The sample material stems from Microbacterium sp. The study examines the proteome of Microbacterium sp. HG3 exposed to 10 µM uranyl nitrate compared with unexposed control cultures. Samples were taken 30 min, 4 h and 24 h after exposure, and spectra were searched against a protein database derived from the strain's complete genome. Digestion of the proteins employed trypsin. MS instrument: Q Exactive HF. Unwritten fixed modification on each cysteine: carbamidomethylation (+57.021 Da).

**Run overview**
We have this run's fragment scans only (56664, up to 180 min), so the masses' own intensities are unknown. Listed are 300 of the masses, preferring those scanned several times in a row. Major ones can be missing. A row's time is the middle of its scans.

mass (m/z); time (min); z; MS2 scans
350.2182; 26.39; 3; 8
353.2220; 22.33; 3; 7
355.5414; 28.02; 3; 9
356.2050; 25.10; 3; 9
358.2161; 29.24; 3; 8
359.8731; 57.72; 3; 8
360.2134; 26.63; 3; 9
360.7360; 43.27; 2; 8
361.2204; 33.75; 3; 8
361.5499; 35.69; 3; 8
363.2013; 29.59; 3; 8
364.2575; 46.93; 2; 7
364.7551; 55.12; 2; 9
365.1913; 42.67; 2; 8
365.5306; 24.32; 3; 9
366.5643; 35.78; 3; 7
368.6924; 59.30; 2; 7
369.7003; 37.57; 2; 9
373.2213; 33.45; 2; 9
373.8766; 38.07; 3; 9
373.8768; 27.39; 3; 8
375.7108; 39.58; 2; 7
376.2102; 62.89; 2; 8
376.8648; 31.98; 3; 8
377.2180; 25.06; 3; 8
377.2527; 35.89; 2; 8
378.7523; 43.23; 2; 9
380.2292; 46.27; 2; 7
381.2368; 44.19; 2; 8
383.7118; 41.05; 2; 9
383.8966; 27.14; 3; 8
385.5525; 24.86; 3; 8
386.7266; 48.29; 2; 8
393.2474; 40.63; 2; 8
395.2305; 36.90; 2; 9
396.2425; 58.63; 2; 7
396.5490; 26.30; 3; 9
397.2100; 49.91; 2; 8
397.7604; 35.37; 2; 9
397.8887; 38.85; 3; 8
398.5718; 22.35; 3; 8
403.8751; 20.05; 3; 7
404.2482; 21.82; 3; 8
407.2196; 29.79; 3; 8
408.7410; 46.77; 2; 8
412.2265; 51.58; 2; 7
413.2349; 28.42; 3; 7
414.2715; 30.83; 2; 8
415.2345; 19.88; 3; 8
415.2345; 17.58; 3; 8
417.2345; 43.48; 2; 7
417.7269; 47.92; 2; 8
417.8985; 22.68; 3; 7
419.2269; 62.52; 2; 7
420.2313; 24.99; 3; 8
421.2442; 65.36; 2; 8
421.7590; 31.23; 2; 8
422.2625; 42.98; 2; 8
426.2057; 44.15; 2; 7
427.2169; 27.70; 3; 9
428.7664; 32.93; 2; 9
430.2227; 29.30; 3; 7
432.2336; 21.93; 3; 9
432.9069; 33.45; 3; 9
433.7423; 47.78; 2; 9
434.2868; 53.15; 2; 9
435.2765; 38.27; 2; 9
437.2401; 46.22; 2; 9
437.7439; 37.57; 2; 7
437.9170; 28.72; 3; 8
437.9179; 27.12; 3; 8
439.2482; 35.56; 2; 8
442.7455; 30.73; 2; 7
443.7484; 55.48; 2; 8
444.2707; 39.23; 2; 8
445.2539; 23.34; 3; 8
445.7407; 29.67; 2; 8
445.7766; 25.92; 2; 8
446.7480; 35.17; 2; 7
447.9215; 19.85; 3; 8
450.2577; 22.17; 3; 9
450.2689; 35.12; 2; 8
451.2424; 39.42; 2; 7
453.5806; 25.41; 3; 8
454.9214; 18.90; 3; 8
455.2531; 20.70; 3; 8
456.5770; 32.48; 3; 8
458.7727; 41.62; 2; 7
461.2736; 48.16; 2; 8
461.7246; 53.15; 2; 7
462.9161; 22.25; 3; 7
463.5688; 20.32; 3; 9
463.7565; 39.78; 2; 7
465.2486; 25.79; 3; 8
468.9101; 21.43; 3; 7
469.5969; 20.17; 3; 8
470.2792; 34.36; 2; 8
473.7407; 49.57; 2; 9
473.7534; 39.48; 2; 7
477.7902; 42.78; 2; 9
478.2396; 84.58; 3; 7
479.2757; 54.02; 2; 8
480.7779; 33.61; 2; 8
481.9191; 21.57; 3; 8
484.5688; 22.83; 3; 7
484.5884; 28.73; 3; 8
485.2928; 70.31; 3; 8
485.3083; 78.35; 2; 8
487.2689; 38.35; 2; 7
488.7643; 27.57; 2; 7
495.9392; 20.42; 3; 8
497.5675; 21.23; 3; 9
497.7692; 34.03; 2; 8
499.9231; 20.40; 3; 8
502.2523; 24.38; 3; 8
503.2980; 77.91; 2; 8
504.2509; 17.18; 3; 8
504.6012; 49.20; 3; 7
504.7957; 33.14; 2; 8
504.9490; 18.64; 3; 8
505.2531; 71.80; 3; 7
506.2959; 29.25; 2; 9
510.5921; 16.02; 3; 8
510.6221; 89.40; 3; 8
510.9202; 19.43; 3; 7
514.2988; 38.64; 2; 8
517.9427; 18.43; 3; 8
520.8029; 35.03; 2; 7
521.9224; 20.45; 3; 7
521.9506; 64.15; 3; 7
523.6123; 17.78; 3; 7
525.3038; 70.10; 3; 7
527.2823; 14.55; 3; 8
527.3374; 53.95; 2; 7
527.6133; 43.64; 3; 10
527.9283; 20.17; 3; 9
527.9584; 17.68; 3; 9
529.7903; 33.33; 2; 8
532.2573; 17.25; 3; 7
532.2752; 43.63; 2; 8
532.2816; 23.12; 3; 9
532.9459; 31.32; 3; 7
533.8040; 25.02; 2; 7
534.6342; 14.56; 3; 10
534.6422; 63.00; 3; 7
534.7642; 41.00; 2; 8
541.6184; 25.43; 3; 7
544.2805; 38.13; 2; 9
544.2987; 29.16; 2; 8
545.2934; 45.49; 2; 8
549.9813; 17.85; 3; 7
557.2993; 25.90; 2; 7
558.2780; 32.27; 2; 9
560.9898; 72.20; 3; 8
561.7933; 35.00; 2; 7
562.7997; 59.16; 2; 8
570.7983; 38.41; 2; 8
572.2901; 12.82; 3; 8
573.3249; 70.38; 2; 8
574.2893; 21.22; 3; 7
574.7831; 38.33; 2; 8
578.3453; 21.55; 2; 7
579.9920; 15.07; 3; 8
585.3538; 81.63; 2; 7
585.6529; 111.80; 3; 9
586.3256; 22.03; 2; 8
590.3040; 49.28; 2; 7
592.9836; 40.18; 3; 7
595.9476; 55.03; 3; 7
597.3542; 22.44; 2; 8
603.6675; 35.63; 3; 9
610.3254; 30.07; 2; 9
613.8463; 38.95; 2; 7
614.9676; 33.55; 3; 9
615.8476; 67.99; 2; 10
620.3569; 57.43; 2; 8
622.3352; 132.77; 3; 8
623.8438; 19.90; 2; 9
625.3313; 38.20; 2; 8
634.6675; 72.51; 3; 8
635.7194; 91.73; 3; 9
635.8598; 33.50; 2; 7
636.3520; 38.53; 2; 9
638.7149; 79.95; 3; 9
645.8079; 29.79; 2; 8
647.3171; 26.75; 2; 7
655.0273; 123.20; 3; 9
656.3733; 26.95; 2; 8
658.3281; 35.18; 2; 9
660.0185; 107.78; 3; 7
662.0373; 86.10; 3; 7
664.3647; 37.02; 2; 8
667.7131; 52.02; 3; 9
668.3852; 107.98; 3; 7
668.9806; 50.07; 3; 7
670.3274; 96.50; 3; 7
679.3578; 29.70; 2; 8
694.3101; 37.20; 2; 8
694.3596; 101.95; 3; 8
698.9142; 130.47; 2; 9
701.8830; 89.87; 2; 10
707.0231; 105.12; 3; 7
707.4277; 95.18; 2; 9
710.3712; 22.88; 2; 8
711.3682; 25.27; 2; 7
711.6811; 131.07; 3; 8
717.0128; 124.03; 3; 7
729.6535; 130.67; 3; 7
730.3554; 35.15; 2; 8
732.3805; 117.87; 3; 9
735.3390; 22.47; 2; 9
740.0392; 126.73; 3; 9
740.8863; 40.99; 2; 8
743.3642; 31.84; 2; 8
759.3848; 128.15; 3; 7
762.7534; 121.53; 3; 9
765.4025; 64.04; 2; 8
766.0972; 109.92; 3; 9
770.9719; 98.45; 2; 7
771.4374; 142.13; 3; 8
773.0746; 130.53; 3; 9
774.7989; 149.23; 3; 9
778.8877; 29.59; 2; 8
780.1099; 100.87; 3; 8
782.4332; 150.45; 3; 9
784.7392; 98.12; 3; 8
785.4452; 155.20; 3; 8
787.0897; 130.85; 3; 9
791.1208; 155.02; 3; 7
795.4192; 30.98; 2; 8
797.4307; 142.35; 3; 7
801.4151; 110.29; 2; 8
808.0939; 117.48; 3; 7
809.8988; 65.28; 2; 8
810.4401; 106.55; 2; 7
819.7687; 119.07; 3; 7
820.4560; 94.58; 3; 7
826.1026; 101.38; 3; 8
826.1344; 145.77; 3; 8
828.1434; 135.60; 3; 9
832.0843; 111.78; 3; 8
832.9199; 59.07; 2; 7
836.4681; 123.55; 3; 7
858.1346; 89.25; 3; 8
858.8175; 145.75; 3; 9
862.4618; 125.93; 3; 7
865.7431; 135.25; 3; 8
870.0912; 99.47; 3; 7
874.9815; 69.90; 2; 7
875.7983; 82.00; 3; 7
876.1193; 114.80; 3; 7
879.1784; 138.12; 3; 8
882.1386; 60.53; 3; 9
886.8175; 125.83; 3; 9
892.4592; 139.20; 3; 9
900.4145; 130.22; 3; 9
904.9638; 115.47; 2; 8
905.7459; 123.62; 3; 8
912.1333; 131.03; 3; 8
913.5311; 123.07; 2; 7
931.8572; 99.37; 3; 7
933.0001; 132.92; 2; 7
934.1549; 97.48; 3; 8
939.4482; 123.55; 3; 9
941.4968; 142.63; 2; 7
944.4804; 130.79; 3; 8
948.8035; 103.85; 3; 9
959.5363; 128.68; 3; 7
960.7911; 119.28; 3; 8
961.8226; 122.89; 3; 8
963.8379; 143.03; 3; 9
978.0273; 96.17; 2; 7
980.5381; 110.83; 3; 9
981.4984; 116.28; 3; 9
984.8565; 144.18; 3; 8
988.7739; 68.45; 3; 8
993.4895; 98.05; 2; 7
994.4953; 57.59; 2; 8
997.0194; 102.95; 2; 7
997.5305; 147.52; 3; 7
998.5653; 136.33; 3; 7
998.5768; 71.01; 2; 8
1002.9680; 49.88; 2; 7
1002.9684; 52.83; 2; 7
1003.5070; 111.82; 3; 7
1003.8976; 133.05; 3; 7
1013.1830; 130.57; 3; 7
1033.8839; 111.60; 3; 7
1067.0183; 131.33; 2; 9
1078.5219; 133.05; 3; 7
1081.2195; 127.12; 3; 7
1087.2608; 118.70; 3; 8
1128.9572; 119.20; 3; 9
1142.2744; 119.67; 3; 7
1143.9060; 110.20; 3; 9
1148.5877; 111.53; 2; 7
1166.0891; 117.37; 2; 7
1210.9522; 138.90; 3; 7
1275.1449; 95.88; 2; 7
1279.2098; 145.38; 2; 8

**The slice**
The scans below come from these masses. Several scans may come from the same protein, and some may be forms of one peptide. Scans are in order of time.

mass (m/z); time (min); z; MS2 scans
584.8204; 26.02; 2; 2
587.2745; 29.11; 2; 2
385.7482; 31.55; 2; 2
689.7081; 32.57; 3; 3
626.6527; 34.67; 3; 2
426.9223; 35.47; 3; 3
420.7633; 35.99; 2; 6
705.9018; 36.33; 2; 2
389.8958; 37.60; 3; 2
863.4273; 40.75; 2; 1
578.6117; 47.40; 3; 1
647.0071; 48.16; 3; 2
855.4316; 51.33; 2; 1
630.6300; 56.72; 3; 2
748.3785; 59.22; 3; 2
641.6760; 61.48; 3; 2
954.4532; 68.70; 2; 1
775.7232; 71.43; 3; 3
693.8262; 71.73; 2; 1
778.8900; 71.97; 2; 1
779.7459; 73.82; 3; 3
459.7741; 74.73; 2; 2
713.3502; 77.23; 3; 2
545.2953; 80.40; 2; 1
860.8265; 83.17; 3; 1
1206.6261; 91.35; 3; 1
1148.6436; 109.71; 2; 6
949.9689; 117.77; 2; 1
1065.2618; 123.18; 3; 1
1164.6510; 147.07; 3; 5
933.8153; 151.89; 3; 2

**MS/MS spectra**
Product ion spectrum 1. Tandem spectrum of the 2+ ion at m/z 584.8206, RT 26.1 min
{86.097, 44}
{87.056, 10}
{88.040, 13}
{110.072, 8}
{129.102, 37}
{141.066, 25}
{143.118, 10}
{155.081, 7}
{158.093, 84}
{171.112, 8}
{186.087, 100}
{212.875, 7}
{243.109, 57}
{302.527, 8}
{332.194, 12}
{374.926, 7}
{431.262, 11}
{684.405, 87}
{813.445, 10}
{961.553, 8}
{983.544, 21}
Rank 1: NAGLEPGVVANK
Confidence: confident
Source protein: Chaperonin GroEL (groL, A0ACD4B3T3, Microbacterium maritypicum)
Marked peaks: 86.10 is imm. L/I; 87.06 is a1; 129.10 is y1-H2O; 143.12 is int. GL-CO; 155.08 is int. PG; 158.09 is a2; 171.11 is int. GL; 186.09 is b2; 243.11 is b3; 332.19 is y3; 431.26 is y4; 684.41 is y7; 813.45 is y8; 983.54 is y10

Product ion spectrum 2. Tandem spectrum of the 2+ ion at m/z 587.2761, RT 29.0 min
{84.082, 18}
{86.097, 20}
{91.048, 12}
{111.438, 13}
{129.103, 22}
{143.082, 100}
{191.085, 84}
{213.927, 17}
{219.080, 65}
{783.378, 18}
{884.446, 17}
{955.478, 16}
Rank 1: SMATTGYSDLK
Confidence: fairly confident
Source protein: GuaB3 family IMP dehydrogenase-related protein (NMQ05_05310, A0ACD4BCW0, Microbacterium maritypicum)
Marked peaks: 84.08 is imm. K-NH3; 86.10 is imm. L/I; 129.10 is y1-H2O; 191.09 is a2; 219.08 is b2; 783.38 is y7; 884.45 is y8; 955.48 is y9

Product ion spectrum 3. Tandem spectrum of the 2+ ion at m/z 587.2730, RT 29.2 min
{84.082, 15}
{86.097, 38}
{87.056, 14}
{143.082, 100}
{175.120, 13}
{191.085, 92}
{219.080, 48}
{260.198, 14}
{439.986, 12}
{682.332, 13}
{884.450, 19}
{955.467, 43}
Same precursor as scan 2 and at about the same time. Shared peaks include scan 2's b2, y8 and y9.
Rank 1: SMATTGYSDLK
Confidence: fairly confident
Source protein: GuaB3 family IMP dehydrogenase-related protein (NMQ05_05310, A0ACD4BCW0, Microbacterium maritypicum)
Marked peaks: 84.08 is imm. K-NH3; 86.10 is imm. L/I; 191.09 is a2; 219.08 is b2; 260.20 is y2; 682.33 is y6; 884.45 is y8; 955.47 is y9

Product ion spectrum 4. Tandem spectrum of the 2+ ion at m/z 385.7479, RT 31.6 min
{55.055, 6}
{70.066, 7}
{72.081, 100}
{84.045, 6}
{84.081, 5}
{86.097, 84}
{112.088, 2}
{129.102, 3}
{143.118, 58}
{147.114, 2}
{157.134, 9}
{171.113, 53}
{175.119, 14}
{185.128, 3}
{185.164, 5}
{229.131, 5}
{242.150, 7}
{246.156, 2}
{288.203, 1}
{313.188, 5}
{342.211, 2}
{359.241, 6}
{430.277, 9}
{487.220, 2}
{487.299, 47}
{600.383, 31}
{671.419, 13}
Rank 1: VALGAIAR
Confidence: confident
Source protein: Chorismate synthase (aroC, A0AAJ5VEA1, Microbacterium maritypicum)
Marked peaks: 72.08 is imm. V; 86.10 is imm. L/I; 112.09 is imm. R-NH3; 143.12 is a2; 157.13 is int. AL-CO; 171.11 is b2; 175.12 is y1; 185.13 is int. AL; 229.13 is y2-NH3; 242.15 is int. ALG; 246.16 is y2; 313.19 is int. ALGA; 342.21 is y3-NH3; 359.24 is y3; 430.28 is y4; 487.30 is y5; 600.38 is y6; 671.42 is y7

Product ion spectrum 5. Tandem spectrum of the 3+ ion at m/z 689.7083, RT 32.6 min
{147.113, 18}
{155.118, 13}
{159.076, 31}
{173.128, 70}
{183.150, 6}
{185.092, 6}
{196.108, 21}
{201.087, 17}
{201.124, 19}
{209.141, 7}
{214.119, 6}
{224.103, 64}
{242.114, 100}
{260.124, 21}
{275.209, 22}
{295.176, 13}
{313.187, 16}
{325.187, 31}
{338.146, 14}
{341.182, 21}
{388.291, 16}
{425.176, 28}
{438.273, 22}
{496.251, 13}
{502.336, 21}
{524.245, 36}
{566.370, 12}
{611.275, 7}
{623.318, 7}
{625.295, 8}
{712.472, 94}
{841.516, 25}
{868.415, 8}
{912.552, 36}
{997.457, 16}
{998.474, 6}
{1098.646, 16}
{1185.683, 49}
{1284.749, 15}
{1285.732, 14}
Rank 1: GTTVSAEHVSSVAEPLNLKK
Confidence: confident
Source protein: GuaB3 family IMP dehydrogenase-related protein (NMQ05_05310, A0ACD4BCW0, Microbacterium maritypicum)
Marked peaks: 147.11 is y1; 159.08 is b2; 173.13 is int. TV-CO; 201.09 is int. AE; 201.12 is int. TV; 242.11 is b3-H2O; 260.12 is b3; 275.21 is y2; 325.19 is int. PLN; 338.15 is int. AEH; 341.18 is b4-H2O; 388.29 is y3; 425.18 is int. SAEH; 438.27 is int. PLNL; 502.34 is y4; 566.37 is int. PLNLK; 712.47 is y6; 841.52 is y7; 912.55 is y8; 1098.65 is y10; 1185.68 is y11; 1284.75 is y12

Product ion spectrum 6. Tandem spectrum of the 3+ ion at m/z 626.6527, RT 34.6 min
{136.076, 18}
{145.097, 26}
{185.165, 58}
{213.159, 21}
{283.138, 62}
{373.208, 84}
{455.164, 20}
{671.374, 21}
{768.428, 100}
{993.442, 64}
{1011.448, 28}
Rank 1: LVVEHCDASVPGQIPEK
Confidence: fairly confident
Marked peaks: 185.17 is a2; 213.16 is b2; 283.14 is int. PGQ; 373.21 is y3; 671.37 is y6; 768.43 is y7; 993.44 is b9-H2O; 1011.45 is b9

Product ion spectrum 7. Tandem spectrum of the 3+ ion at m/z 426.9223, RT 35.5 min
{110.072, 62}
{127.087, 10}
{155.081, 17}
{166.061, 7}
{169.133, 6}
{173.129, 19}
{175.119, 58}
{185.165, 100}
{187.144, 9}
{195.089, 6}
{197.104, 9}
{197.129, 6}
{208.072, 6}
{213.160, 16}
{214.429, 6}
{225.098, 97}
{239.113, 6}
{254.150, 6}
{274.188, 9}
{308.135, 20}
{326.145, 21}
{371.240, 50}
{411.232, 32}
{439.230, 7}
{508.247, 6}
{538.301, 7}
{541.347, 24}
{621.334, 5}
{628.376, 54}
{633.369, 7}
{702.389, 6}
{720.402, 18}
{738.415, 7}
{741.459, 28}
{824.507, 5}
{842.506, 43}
Rank 1: LVSHTLSIGPVR
Confidence: confident
Source protein: Chorismate synthase (aroC, A0AAJ5VEA1, Microbacterium maritypicum)
Marked peaks: 110.07 is imm. H; 127.09 is int. GP-CO; 155.08 is int. GP; 169.13 is int. PV-CO; 175.12 is y1; 185.17 is a2; 197.10 is int. SH-CO; 197.13 is int. PV; 213.16 is b2; 225.10 is int. SH; 239.11 is int. HT; 254.15 is int. GPV; 274.19 is y2; 308.14 is int. SHT-H2O; 326.15 is int. SHT; 371.24 is y3; 411.23 is y4-NH3; 439.23 is int. SHTL; 538.30 is b5; 541.35 is y5; 628.38 is y6; 633.37 is b6-H2O; 720.40 is b7-H2O; 738.42 is b7; 741.46 is y7; 824.51 is y8-H2O; 842.51 is y8

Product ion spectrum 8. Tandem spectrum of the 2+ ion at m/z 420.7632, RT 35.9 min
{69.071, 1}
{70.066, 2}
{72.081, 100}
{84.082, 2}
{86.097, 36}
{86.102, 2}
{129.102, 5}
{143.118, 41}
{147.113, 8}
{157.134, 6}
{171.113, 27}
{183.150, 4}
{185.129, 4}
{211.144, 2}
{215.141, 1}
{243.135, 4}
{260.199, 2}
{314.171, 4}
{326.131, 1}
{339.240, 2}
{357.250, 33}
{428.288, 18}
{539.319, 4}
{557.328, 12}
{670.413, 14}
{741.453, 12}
Rank 1: VAIEAPLK
Confidence: confident
Source protein: Chaperonin GroEL (groL, A0ACD4B3T3, Microbacterium maritypicum)
Marked peaks: 70.07 is imm. P; 72.08 is imm. V; 84.08 is imm. K-NH3; 86.10 is imm. L/I; 129.10 is y1-H2O; 143.12 is a2; 147.11 is y1; 157.13 is int. AI-CO; 171.11 is b2; 183.15 is int. PL-CO; 185.13 is int. AI; 211.14 is int. PL; 215.14 is int. IE-CO; 243.14 is int. IE; 260.20 is y2; 314.17 is int. AIE; 339.24 is y3-H2O; 357.25 is y3; 428.29 is y4; 539.32 is y5-H2O; 557.33 is y5; 670.41 is y6; 741.45 is y7

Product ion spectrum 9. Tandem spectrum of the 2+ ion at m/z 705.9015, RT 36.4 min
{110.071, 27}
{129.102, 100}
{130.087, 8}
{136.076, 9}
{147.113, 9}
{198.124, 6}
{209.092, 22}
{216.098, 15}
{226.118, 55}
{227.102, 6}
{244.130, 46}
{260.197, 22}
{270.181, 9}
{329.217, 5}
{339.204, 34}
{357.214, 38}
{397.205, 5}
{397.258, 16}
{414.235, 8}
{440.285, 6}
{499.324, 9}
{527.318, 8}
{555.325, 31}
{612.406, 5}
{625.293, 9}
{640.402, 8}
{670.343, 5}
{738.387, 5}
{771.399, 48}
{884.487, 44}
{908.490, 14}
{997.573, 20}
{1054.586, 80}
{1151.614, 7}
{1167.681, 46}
Rank 1: DKLGLITDGTHIK
Confidence: confident
Source protein: Glucose-6-phosphate isomerase (PWF71_07310, A0AAJ5VDY1, Microbacterium maritypicum)
Marked peaks: 110.07 is imm. H; 129.10 is y1-H2O; 130.09 is y1-NH3; 147.11 is y1; 226.12 is b2-H2O; 227.10 is b2-NH3; 244.13 is b2; 260.20 is y2; 329.22 is a3; 339.20 is b3-H2O; 357.21 is b3; 397.21 is b4-NH3; 397.26 is y3; 414.24 is b4; 499.32 is a5; 527.32 is b5; 555.33 is y5; 612.41 is a6; 640.40 is b6; 670.34 is y6; 771.40 is y7; 884.49 is y8; 997.57 is y9; 1054.59 is y10; 1151.61 is b11; 1167.68 is y11

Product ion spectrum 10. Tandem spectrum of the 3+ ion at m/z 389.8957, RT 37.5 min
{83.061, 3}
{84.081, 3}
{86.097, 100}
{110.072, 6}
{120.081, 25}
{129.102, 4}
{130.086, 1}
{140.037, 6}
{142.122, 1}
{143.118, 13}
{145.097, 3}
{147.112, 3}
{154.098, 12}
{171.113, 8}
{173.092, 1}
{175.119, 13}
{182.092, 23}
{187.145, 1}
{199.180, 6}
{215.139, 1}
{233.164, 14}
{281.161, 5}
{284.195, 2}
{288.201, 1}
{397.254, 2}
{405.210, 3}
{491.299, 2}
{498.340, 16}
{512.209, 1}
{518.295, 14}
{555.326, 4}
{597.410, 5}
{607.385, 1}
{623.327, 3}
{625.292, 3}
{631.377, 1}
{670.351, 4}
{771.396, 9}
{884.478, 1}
Relative to scan 9, this peptide measures about 243.12 Da lighter. The peaks in common include that scan's y1, y3, y5, y6, y7 and y8. Shifted by that mass: scan 9's b4 to 171.11 (b2 here), b5 to 284.20 (b3 here).
Rank 1: LGLITDGTHIK
Confidence: confident
Source protein: Glucose-6-phosphate isomerase (PWF71_07310, A0AAJ5VDY1, Microbacterium maritypicum)
Marked peaks: 84.08 is imm. K-NH3; 86.10 is imm. L/I; 110.07 is imm. H; 129.10 is y1-H2O; 130.09 is y1-NH3; 143.12 is a2; 147.11 is y1; 171.11 is b2; 187.15 is int. IT-CO; 215.14 is int. IT; 284.20 is b3; 397.25 is y3; 555.33 is y5; 670.35 is y6; 771.40 is y7; 884.48 is y8

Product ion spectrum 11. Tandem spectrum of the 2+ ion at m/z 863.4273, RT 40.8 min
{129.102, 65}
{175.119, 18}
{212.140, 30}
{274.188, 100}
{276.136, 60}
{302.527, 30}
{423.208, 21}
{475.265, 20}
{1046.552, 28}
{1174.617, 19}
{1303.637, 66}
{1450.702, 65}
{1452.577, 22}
Rank 1: M(ox)KFEQDELTISGGVR
Confidence: confident
Source protein: Chorismate synthase (aroC, A0AAJ5VEA1, Microbacterium maritypicum)
Marked peaks: 175.12 is y1; 212.14 is b2-CH4SO; 274.19 is y2; 276.14 is b2; 423.21 is b3; 475.27 is y5; 1046.55 is y10; 1174.62 is y11; 1303.64 is y12; 1450.70 is y13

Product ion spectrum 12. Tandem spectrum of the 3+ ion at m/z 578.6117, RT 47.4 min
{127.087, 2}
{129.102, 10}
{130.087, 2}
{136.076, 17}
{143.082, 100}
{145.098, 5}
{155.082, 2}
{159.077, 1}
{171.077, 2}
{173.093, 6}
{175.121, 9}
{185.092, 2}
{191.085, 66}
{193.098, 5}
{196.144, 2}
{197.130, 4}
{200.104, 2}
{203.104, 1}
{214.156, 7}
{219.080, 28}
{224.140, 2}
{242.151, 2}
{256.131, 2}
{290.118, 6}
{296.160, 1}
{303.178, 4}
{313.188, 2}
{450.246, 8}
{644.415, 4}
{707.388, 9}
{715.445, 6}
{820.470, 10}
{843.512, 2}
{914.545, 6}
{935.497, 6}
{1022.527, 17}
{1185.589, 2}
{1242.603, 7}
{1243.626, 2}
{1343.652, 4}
Against scan 3, this peptide measures about 560.28 Da heavier. Shared peaks include that scan's b2. Moved by the same mass: scan 3's y2 to 820.47 (y6 here), y6 to 1242.60 (y10 here).
Rank 1: SMATTGYSDLKEFQR
Confidence: confident
Source protein: GuaB3 family IMP dehydrogenase-related protein (NMQ05_05310, A0ACD4BCW0, Microbacterium maritypicum)
Marked peaks: 136.08 is imm. Y; 145.10 is int. AT-CO; 155.08 is int. AT-H2O; 159.08 is int. TG; 173.09 is int. AT; 175.12 is y1; 185.09 is int. TT-H2O; 191.09 is a2; 203.10 is int. TT; 219.08 is b2; 290.12 is b3; 303.18 is y2; 450.25 is y3; 707.39 is y5; 820.47 is y6; 935.50 is y7; 1022.53 is y8; 1185.59 is y9; 1242.60 is y10; 1343.65 is y11

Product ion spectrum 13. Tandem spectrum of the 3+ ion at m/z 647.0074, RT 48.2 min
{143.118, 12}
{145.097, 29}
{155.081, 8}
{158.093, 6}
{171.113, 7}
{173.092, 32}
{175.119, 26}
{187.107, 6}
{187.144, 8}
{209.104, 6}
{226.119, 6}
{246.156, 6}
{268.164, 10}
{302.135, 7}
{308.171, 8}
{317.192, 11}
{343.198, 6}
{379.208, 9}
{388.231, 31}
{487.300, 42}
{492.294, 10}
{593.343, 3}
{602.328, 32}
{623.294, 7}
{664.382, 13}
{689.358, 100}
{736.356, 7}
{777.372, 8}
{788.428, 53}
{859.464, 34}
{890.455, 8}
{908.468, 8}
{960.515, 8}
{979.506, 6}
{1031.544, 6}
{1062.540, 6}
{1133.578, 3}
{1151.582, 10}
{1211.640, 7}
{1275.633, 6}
Rank 1: ATLGIHAPM(ox)ATAVSDVAAAR
Confidence: confident
Source protein: GuaB3 family IMP dehydrogenase-related protein (NMQ05_05310, A0ACD4BCW0, Microbacterium maritypicum)
Marked peaks: 143.12 is int. LG-CO; 145.10 is a2; 155.08 is b2-H2O; 158.09 is y1-NH3; 171.11 is int. LG; 173.09 is b2; 175.12 is y1; 187.11 is int. VS; 209.10 is int. HA; 246.16 is y2; 268.16 is b3-H2O; 302.14 is int. VSD; 308.17 is int. GIH; 317.19 is y3; 343.20 is b4; 379.21 is int. GIHA; 388.23 is y4; 487.30 is y5; 593.34 is b6; 602.33 is y6; 664.38 is b7; 689.36 is y7; 788.43 is y8; 859.46 is y9; 890.46 is b9-H2O; 908.47 is b9; 960.52 is y10; 979.51 is b10; 1031.54 is y11; 1062.54 is b11-H2O; 1133.58 is b12-H2O; 1151.58 is b12; 1211.64 is y13-CH4SO; 1275.63 is y13

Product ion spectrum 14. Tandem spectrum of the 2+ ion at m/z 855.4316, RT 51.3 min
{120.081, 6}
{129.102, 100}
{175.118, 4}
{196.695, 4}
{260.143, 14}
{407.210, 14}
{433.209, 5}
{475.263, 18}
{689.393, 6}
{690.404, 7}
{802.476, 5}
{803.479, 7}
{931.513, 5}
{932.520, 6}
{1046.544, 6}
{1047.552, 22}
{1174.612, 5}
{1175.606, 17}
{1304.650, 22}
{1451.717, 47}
Against scan 11, the neutral mass is about 15.99 Da lighter. The peaks in common include that scan's y1, y5, y10 and y11. Shifted by that mass: that scan's b2 to 260.14, b3 to 407.21.
Rank 1: MKFEQDELTISGGVR
Confidence: confident
Source protein: Chorismate synthase (aroC, A0AAJ5VEA1, Microbacterium maritypicum)
Marked peaks: 120.08 is imm. F; 175.12 is y1; 260.14 is b2; 407.21 is b3; 475.26 is y5; 689.39 is y7; 802.48 is y8; 931.51 is y9; 932.52 is y9 M+1; 1046.54 is y10; 1174.61 is y11

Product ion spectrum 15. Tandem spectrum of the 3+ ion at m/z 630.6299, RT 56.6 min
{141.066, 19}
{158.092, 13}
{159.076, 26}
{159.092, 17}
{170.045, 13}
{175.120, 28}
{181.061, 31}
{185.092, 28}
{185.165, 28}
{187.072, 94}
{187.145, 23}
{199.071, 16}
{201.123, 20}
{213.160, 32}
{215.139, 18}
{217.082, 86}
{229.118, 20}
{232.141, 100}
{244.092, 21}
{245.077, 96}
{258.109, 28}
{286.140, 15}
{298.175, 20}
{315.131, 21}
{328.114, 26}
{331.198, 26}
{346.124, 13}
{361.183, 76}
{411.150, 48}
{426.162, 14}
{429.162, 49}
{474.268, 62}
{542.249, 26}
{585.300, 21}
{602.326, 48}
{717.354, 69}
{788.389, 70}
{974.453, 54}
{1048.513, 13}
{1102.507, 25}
Rank 1: DETTIVEGAGEADQIEGR
Confidence: confident
Source protein: Chaperonin GroEL (groL, A0ACD4B3T3, Microbacterium maritypicum)
Marked peaks: 158.09 is y1-NH3; 159.08 is int. EG-CO; 175.12 is y1; 185.17 is int. IV-CO; 187.07 is int. EG; 187.15 is int. TI-CO; 201.12 is int. VE-CO; 213.16 is int. IV; 215.14 is int. TI; 217.08 is a2; 229.12 is int. VE; 232.14 is y2; 244.09 is int. DQ; 245.08 is b2; 258.11 is int. EGA; 286.14 is int. VEG; 315.13 is int. ADQ; 328.11 is b3-H2O; 346.12 is b3; 361.18 is y3; 429.16 is b4-H2O; 474.27 is y4; 542.25 is b5-H2O; 585.30 is y5-NH3; 602.33 is y5; 717.35 is y6; 788.39 is y7; 974.45 is y9

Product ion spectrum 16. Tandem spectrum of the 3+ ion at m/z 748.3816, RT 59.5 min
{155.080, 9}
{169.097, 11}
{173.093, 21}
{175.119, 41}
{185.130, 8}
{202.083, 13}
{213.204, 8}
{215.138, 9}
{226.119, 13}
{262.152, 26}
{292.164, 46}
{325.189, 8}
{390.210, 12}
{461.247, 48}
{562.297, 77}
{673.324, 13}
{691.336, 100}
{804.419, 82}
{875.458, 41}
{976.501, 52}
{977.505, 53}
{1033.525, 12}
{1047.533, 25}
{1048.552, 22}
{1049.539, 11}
Rank 1: YKPAGTTLSNYATALETAQSR
Confidence: confident
Marked peaks: 155.08 is int. AT-H2O; 169.10 is int. PA; 173.09 is int. AT; 175.12 is y1; 185.13 is int. AL; 202.08 is int. SN; 215.14 is int. TL; 226.12 is int. PAG; 262.15 is y2; 292.16 is b2; 390.21 is y3; 461.25 is y4; 562.30 is y5; 673.32 is y6-H2O; 691.34 is y6; 804.42 is y7; 875.46 is y8; 976.50 is y9; 977.51 is y9 M+1; 1033.53 is b10; 1047.53 is y10

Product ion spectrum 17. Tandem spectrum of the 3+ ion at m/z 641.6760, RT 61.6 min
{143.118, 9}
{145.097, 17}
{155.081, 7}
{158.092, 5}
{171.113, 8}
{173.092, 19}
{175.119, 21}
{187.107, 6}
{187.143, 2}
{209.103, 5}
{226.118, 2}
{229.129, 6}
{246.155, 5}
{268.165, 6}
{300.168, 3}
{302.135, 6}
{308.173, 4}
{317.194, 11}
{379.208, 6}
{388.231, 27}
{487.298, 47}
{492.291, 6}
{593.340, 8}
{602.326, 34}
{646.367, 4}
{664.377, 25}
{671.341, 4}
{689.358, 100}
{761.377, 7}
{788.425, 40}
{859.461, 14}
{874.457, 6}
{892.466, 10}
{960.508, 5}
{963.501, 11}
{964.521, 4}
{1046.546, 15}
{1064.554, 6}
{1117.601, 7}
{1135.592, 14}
Relative to scan 13, the neutral mass is about 15.99 Da lighter. Recurring here: scan 13's y3, y4, y5, y6, y7, y8, y9 and y10. Moved by the same mass: scan 13's b9 to 892.47, b10 to 963.50, b12 to 1135.59.
Rank 1: ATLGIHAPMATAVSDVAAAR
Confidence: confident
Source protein: GuaB3 family IMP dehydrogenase-related protein (NMQ05_05310, A0ACD4BCW0, Microbacterium maritypicum)
Marked peaks: 143.12 is int. LG-CO; 145.10 is a2; 155.08 is b2-H2O; 158.09 is y1-NH3; 171.11 is int. LG; 173.09 is b2; 175.12 is y1; 187.11 is int. VS; 209.10 is int. HA; 229.13 is y2-NH3; 246.16 is y2; 268.17 is b3-H2O; 300.17 is y3-NH3; 302.14 is int. VSD; 308.17 is int. GIH; 317.19 is y3; 379.21 is int. GIHA; 388.23 is y4; 487.30 is y5; 593.34 is b6; 602.33 is y6; 646.37 is b7-H2O; 664.38 is b7; 671.34 is y7-H2O; 689.36 is y7; 788.43 is y8; 859.46 is y9; 874.46 is b9-H2O; 892.47 is b9; 960.51 is y10; 963.50 is b10; 1046.55 is b11-H2O; 1064.55 is b11; 1135.59 is b12

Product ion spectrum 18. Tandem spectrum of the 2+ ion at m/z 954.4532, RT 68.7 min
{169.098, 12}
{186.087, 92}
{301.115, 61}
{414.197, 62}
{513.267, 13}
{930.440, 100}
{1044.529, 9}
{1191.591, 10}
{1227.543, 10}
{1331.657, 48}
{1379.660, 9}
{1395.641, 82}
Rank 1: NADLVPAPATSFDDM(ox)ISK
Confidence: fairly confident
Marked peaks: 169.10 is int. PA; 186.09 is b2; 301.12 is b3; 414.20 is b4; 513.27 is b5; 1227.54 is y11; 1395.64 is y13

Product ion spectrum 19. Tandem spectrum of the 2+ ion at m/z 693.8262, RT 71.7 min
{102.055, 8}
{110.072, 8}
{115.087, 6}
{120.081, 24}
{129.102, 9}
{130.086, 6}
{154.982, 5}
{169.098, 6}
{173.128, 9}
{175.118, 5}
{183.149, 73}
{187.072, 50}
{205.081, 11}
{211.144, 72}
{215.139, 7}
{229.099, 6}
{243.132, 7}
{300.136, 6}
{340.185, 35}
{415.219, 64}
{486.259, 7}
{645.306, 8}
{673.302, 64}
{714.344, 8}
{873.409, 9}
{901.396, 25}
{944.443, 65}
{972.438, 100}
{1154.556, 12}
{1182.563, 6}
Rank 1: DRSWQPMAPLEG
Confidence: fairly confident
Marked peaks: 102.06 is imm. E; 169.10 is int. AP; 183.15 is int. PL-CO; 187.07 is y2-H2O; 205.08 is y2; 211.14 is int. PL; 215.14 is int. LE-CO; 229.10 is int. PM; 243.13 is int. LE; 300.14 is int. PMA; 340.19 is int. PLE; 415.22 is y4; 486.26 is y5; 645.31 is a5; 673.30 is b5; 714.34 is y7; 901.40 is b7; 944.44 is a8; 972.44 is b8; 1182.56 is b10

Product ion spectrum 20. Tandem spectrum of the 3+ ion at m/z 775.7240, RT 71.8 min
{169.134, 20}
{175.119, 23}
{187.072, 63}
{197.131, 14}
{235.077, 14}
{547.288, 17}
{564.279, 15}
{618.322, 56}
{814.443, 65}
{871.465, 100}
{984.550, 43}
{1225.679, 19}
Rank 1: DASSM(ox)LAGVDHGALLGPVASGVER
Confidence: fairly confident
Marked peaks: 169.13 is int. PV-CO; 175.12 is y1; 187.07 is b2; 197.13 is int. PV; 235.08 is int. SM(ox); 547.29 is y5; 618.32 is y6; 814.44 is y8; 871.47 is y9; 984.55 is y10

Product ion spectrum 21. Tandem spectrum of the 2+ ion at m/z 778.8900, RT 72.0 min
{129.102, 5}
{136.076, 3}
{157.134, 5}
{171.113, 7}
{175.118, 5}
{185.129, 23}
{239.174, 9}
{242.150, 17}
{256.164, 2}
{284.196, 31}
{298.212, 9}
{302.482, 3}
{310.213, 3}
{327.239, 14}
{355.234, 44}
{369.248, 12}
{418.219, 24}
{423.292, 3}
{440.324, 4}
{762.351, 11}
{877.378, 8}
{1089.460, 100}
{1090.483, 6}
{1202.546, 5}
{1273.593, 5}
Rank 1: LAVAIPDDSAADGWR
Confidence: fairly confident
Could also be: LAVAIPDDSAEGGWR - doubtful
More than one peptide fits the precursor and some of the fragments.
Marked peaks (first sequence): 157.13 is a2; 171.11 is int. AV; 175.12 is y1; 185.13 is b2; 242.15 is int. AVA; 284.20 is b3; 327.24 is a4; 355.23 is b4; 418.22 is y3; 762.35 is y7; 877.38 is y8; 1089.46 is y10; 1202.55 is y11

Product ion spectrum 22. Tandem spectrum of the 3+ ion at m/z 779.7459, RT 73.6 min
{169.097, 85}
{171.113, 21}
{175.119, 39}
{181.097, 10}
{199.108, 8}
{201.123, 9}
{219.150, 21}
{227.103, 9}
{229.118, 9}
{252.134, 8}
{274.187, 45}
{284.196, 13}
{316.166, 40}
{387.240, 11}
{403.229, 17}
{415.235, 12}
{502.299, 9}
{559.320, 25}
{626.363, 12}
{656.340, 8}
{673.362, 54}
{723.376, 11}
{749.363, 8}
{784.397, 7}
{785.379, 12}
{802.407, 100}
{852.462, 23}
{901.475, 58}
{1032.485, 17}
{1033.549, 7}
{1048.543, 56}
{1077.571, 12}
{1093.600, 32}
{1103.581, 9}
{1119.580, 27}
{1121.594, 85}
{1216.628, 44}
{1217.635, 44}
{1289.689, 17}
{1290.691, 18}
Rank 1: GLLDARPEPTAPAFVENGVEVR
Confidence: confident
Source protein: Glucose-6-phosphate isomerase (PWF71_07310, A0AAJ5VDY1, Microbacterium maritypicum)
Marked peaks: 169.10 is int. AP; 171.11 is b2; 175.12 is y1; 181.10 is int. PT-H2O; 199.11 is int. PT; 201.12 is int. LD-CO; 227.10 is int. PE; 229.12 is int. LD; 274.19 is y2; 284.20 is b3; 316.17 is int. PAF; 403.23 is y3; 415.24 is int. PAFV; 502.30 is y4; 559.32 is y5; 626.36 is b6; 656.34 is y6-NH3; 673.36 is y6; 784.40 is y7-H2O; 785.38 is y7-NH3; 802.41 is y7; 852.46 is b8; 901.48 is y8; 1048.54 is y9; 1093.60 is a11; 1103.58 is b11-H2O; 1119.58 is y10; 1121.59 is b11; 1216.63 is y11; 1217.64 is y11 M+1; 1289.69 is b13; 1290.69 is b13 M+1

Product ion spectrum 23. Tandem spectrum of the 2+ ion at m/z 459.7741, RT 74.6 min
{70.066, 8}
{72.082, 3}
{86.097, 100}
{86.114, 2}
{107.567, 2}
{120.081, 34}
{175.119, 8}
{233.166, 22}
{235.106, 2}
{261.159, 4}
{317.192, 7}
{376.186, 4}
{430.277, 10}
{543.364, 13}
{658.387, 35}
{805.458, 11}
Rank 1: IFDLLAAR
Confidence: tentative
Could also be: IFDILAAR - tentative
Leucine and isoleucine cannot be told apart here.
Source protein: Helix-turn-helix domain-containing protein (NMQ05_07590, A0ACD4B9Y9, Microbacterium maritypicum)
Marked peaks (first sequence): 86.10 is imm. L/I; 120.08 is imm. F; 175.12 is y1; 233.17 is a2; 261.16 is b2; 317.19 is y3; 376.19 is b3; 430.28 is y4; 543.36 is y5; 658.39 is y6; 805.46 is y7

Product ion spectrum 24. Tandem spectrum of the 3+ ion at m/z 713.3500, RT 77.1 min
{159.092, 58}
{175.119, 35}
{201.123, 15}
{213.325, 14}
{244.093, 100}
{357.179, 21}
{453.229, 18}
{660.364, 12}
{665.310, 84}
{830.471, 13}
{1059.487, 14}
Rank 1: DQLLAHGTELAWHPDFMR isolated at M+1
Confidence: fairly confident
Marked peaks: 159.09 is imm. W; 175.12 is y1; 244.09 is b2; 357.18 is b3; 453.23 is y3; 665.31 is y5; 1059.49 is y8

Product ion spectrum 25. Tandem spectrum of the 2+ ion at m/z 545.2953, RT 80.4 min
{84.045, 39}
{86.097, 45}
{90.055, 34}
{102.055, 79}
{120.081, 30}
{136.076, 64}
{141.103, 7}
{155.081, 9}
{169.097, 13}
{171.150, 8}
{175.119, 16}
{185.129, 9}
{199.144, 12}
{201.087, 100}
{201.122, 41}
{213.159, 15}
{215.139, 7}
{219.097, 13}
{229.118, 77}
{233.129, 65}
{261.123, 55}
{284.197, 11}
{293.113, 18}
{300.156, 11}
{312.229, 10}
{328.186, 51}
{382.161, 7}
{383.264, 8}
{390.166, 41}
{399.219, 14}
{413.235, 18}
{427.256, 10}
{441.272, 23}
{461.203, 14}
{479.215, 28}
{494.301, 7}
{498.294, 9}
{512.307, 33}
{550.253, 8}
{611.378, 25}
Rank 1: VEVVLAPYEA
Confidence: confident
Source protein: GuaB3 family IMP dehydrogenase-related protein (NMQ05_05310, A0ACD4BCW0, Microbacterium maritypicum)
Marked peaks: 84.05 is imm. E-H2O; 86.10 is imm. L/I; 90.06 is y1; 102.06 is imm. E; 136.08 is imm. Y; 141.10 is int. AP-CO; 169.10 is int. AP; 171.15 is int. VV-CO; 185.13 is int. LA; 199.14 is int. VV; 201.09 is y2-H2O; 201.12 is a2; 213.16 is int. VL; 219.10 is y2; 229.12 is b2; 233.13 is int. PY-CO; 261.12 is int. PY; 284.20 is int. VLA; 293.11 is int. YE; 312.23 is int. VVL; 328.19 is b3; 382.16 is y3; 383.26 is int. VVLA; 390.17 is int. PYE; 427.26 is b4; 441.27 is int. EVVL; 461.20 is y4-H2O; 479.22 is y4; 550.25 is y5; 611.38 is b6

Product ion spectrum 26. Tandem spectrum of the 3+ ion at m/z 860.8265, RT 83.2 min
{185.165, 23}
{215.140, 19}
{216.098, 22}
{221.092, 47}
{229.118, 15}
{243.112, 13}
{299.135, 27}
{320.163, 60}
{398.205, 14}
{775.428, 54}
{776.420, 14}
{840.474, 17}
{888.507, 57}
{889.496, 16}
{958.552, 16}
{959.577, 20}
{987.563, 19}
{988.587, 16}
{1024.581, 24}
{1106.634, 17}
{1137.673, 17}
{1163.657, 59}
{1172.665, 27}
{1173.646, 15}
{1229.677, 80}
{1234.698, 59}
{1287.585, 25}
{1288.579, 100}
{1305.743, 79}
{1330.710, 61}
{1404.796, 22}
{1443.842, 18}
Rank 1: RKAQLQDIAILTGGQVITEEVGLK
Confidence: fairly confident
Source protein: Chaperonin GroEL (groL, A0ACD4B3T3, Microbacterium maritypicum)
Marked peaks: 216.10 is int. TGG; 243.11 is int. GGQ; 775.43 is y7; 840.47 is b7; 888.51 is y8; 987.56 is y9; 1024.58 is b9; 1137.67 is b10; 1172.67 is y11; 1229.68 is y12; 1330.71 is y13

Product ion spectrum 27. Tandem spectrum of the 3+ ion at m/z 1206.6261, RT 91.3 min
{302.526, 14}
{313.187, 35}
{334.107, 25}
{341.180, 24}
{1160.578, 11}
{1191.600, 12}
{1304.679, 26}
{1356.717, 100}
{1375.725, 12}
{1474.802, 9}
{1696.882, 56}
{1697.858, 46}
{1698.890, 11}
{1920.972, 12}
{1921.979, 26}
Rank 1: VLTAGESHGPELIAVM(ox)EGLPSGVPVSSEAIQADLAR isolated at M+1
Confidence: tentative
Source protein: Chorismate synthase (aroC, A0AAJ5VEA1, Microbacterium maritypicum), if the peptide is right
Marked peaks: 313.19 is int. AIQ; 334.11 is int. M(ox)EG; 341.18 is int. PSGV; 1160.58 is y11; 1191.60 is b12; 1304.68 is b13; 1356.72 is y13; 1375.73 is b14; 1474.80 is b15; 1696.88 is y17; 1920.97 is b19; 1921.98 is b19 M+1

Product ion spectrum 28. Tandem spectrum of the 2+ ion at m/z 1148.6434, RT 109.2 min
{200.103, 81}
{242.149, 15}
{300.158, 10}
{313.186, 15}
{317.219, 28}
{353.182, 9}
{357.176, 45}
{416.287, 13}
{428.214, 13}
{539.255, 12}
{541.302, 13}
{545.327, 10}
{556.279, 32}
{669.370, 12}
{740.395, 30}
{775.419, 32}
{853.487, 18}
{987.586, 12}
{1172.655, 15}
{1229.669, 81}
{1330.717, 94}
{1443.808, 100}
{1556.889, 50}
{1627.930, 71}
Relative to scan 26, this peptide measures about 284.19 Da lighter. Shared peaks include that scan's y7, y11, y12 and y13. Shifted by that mass: scan 26's b7 to 556.28 (b5 here), b9 to 740.40 (b7 here), b10 to 853.49 (b8 here).
Rank 1: AQLQDIAILTGGQVITEEVGLK
Confidence: confident
Source protein: Chaperonin GroEL (groL, A0ACD4B3T3, Microbacterium maritypicum)
Marked peaks: 200.10 is b2; 242.15 is int. QL; 300.16 is int. DIA; 313.19 is b3; 317.22 is y3; 357.18 is int. LQD; 416.29 is y4; 428.21 is int. QDIA; 539.26 is b5-NH3; 545.33 is y5; 556.28 is b5; 740.40 is b7; 775.42 is y7; 853.49 is b8; 987.59 is y9; 1172.66 is y11; 1229.67 is y12; 1330.72 is y13; 1443.81 is y14; 1556.89 is y15; 1627.93 is y16

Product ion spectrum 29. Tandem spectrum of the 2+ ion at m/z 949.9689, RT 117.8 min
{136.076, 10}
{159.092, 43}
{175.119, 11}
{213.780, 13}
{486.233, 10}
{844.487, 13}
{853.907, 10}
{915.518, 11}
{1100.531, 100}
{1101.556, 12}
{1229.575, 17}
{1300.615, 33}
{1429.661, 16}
Rank 1: LGLWEAEPWGDILEDR
Confidence: fairly confident
Marked peaks: 159.09 is imm. W; 175.12 is y1; 486.23 is int. GLWE; 1100.53 is y9; 1229.58 is y10; 1300.62 is y11; 1429.66 is y12

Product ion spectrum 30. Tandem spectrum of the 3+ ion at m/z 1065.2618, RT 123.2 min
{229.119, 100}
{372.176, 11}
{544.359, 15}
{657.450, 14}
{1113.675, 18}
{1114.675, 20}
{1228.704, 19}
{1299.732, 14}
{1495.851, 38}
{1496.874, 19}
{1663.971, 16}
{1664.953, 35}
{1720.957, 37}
Rank 1: VEVGGIGTLEEILYGPAPVADGTANLIGALRK
Confidence: fairly confident
Source protein: GuaB3 family IMP dehydrogenase-related protein (NMQ05_05310, A0ACD4BCW0, Microbacterium maritypicum)
Marked peaks: 229.12 is b2; 372.18 is int. LEE; 544.36 is y5; 657.45 is y6; 1113.68 is y11; 1114.68 is y11 M+1; 1228.70 is y12; 1299.73 is y13; 1495.85 is y15; 1663.97 is y17; 1720.96 is y18

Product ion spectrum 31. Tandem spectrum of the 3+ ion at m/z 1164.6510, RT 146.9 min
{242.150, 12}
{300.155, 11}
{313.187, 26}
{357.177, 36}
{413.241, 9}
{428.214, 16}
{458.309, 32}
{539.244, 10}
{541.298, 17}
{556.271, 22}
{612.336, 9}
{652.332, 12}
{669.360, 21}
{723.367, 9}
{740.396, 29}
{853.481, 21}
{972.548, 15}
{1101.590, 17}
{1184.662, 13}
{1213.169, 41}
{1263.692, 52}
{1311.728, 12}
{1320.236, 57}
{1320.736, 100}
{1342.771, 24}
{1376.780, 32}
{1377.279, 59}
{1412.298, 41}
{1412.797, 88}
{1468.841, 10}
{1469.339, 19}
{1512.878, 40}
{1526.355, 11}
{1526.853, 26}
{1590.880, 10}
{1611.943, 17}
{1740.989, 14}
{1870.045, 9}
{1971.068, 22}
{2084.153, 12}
Compared with scan 28, this peptide measures about 1195.66 Da heavier. Recurring here: scan 28's b3, b5, b7 and b8. Shifted by that mass: scan 28's y3 to 1512.88 (y14 here), y4 to 1611.94 (y15 here), y5 to 1740.99 (y16 here), y7 to 1971.07 (y18 here).
Rank 1: AQLQDIAILTGGQVITEEVGLKLENATLDLLGR
Confidence: confident
Source protein: Chaperonin GroEL (groL, A0ACD4B3T3, Microbacterium maritypicum)
Marked peaks: 242.15 is int. QL; 300.16 is int. DIA; 313.19 is b3; 357.18 is int. LQD; 413.24 is int. DIAI; 428.21 is int. QDIA; 458.31 is y4; 539.24 is b5-NH3; 556.27 is b5; 652.33 is b6-NH3; 669.36 is b6; 723.37 is b7-NH3; 740.40 is b7; 853.48 is b8; 972.55 is y9; 1101.59 is y10; 1184.66 is y22(2+); 1213.17 is y23(2+); 1263.69 is y24(2+); 1311.73 is y25-NH3(2+); 1320.24 is y25(2+); 1320.74 is y25(2+) M+1; 1342.77 is y12; 1376.78 is y26(2+); 1377.28 is y26(2+) M+1; 1412.30 is y27(2+); 1412.80 is y27(2+) M+1; 1468.84 is y28(2+); 1469.34 is y28(2+) M+1; 1512.88 is y14; 1526.36 is y29(2+); 1526.85 is y29(2+) M+1; 1611.94 is y15; 1740.99 is y16; 1870.05 is y17; 1971.07 is y18; 2084.15 is y19

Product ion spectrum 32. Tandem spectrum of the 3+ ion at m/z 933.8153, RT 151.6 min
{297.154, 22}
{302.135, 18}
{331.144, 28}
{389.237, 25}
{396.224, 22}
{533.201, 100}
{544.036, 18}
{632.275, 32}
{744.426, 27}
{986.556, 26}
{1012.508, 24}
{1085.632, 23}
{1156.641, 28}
Rank 1: SDVCAVPAAGVVAEAM(ox)VAVELANAVLEK
Confidence: fairly confident
Source protein: Chorismate synthase (aroC, A0AAJ5VEA1, Microbacterium maritypicum)
Marked peaks: 297.15 is int. PAAG; 302.14 is b3; 331.14 is int. VCA; 389.24 is y3; 396.22 is int. PAAGV; 533.20 is b5; 632.28 is b6; 744.43 is y7; 986.56 is y9; 1085.63 is y10; 1156.64 is y11

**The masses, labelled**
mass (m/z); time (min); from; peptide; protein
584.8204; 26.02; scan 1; NAGLEPGVVANK; groL
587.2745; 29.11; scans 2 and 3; SMATTGYSDLK; GuaB3 family IMP dehydrogenase-related protein (A0ACD4BCW0)
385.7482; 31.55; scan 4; VALGAIAR; aroC
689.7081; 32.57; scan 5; GTTVSAEHVSSVAEPLNLKK; GuaB3 family IMP dehydrogenase-related protein (A0ACD4BCW0)
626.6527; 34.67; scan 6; LVVEHCDASVPGQIPEK; -
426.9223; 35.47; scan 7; LVSHTLSIGPVR; aroC
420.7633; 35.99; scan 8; VAIEAPLK; groL
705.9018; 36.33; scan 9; DKLGLITDGTHIK; Glucose-6-phosphate isomerase (A0AAJ5VDY1)
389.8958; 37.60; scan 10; LGLITDGTHIK; Glucose-6-phosphate isomerase (A0AAJ5VDY1)
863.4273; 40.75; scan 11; M(ox)KFEQDELTISGGVR; aroC
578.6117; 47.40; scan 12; SMATTGYSDLKEFQR; GuaB3 family IMP dehydrogenase-related protein (A0ACD4BCW0)
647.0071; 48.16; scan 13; ATLGIHAPM(ox)ATAVSDVAAAR; GuaB3 family IMP dehydrogenase-related protein (A0ACD4BCW0)
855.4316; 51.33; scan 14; MKFEQDELTISGGVR; aroC
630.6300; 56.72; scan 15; DETTIVEGAGEADQIEGR; groL
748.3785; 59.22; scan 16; YKPAGTTLSNYATALETAQSR; -
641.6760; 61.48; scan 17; ATLGIHAPMATAVSDVAAAR; GuaB3 family IMP dehydrogenase-related protein (A0ACD4BCW0)
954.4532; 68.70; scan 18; NADLVPAPATSFDDM(ox)ISK; -
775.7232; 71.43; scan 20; DASSM(ox)LAGVDHGALLGPVASGVER; -
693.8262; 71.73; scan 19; DRSWQPMAPLEG; -
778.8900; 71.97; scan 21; LAVAIPDDSAADGWR; -
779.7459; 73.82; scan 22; GLLDARPEPTAPAFVENGVEVR; Glucose-6-phosphate isomerase (A0AAJ5VDY1)
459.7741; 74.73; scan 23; IFDLLAAR (I or L uncertain); Helix-turn-helix domain-containing protein (A0ACD4B9Y9)
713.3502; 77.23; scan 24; DQLLAHGTELAWHPDFMR isolated at M+1; -
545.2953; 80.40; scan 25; VEVVLAPYEA; GuaB3 family IMP dehydrogenase-related protein (A0ACD4BCW0)
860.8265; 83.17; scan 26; RKAQLQDIAILTGGQVITEEVGLK; groL
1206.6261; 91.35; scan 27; VLTAGESHGPELIAVM(ox)EGLPSGVPVSSEAIQADLAR isolated at M+1 (uncertain); aroC, if the peptide is right
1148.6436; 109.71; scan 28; AQLQDIAILTGGQVITEEVGLK; groL
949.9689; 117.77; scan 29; LGLWEAEPWGDILEDR; -
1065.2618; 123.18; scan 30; VEVGGIGTLEEILYGPAPVADGTANLIGALRK; GuaB3 family IMP dehydrogenase-related protein (A0ACD4BCW0)
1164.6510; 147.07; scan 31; AQLQDIAILTGGQVITEEVGLKLENATLDLLGR; groL
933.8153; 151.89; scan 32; SDVCAVPAAGVVAEAM(ox)VAVELANAVLEK; aroC

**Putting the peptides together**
- Scans 1, 8, 15, 26, 28 and 31: 6 peptides of Chaperonin GroEL (groL, A0ACD4B3T3, Microbacterium maritypicum). These scans cover residues 283-317, 326-343, 443-450 and 455-466 of its 539 residues.
- Scans 2, 3, 5, 12, 13, 17, 25 and 30: 6 peptides of GuaB3 family IMP dehydrogenase-related protein (NMQ05_05310, A0ACD4BCW0, Microbacterium maritypicum). These scans cover residues 161-180, 225-244 and 315-371 of its 371 residues.
- Scans 4, 7, 11, 14 and 32: 4 peptides of Chorismate synthase (aroC, A0AAJ5VEA1, Microbacterium maritypicum). These scans cover residues 50-64, 144-151, 161-172 and 341-368 of its 409 residues. Scan 27 may belong here too.
- Scans 9, 10 and 22: 3 peptides of Glucose-6-phosphate isomerase (PWF71_07310, A0AAJ5VDY1, Microbacterium maritypicum). These scans cover residues 251-263 and 368-389 of its 535 residues.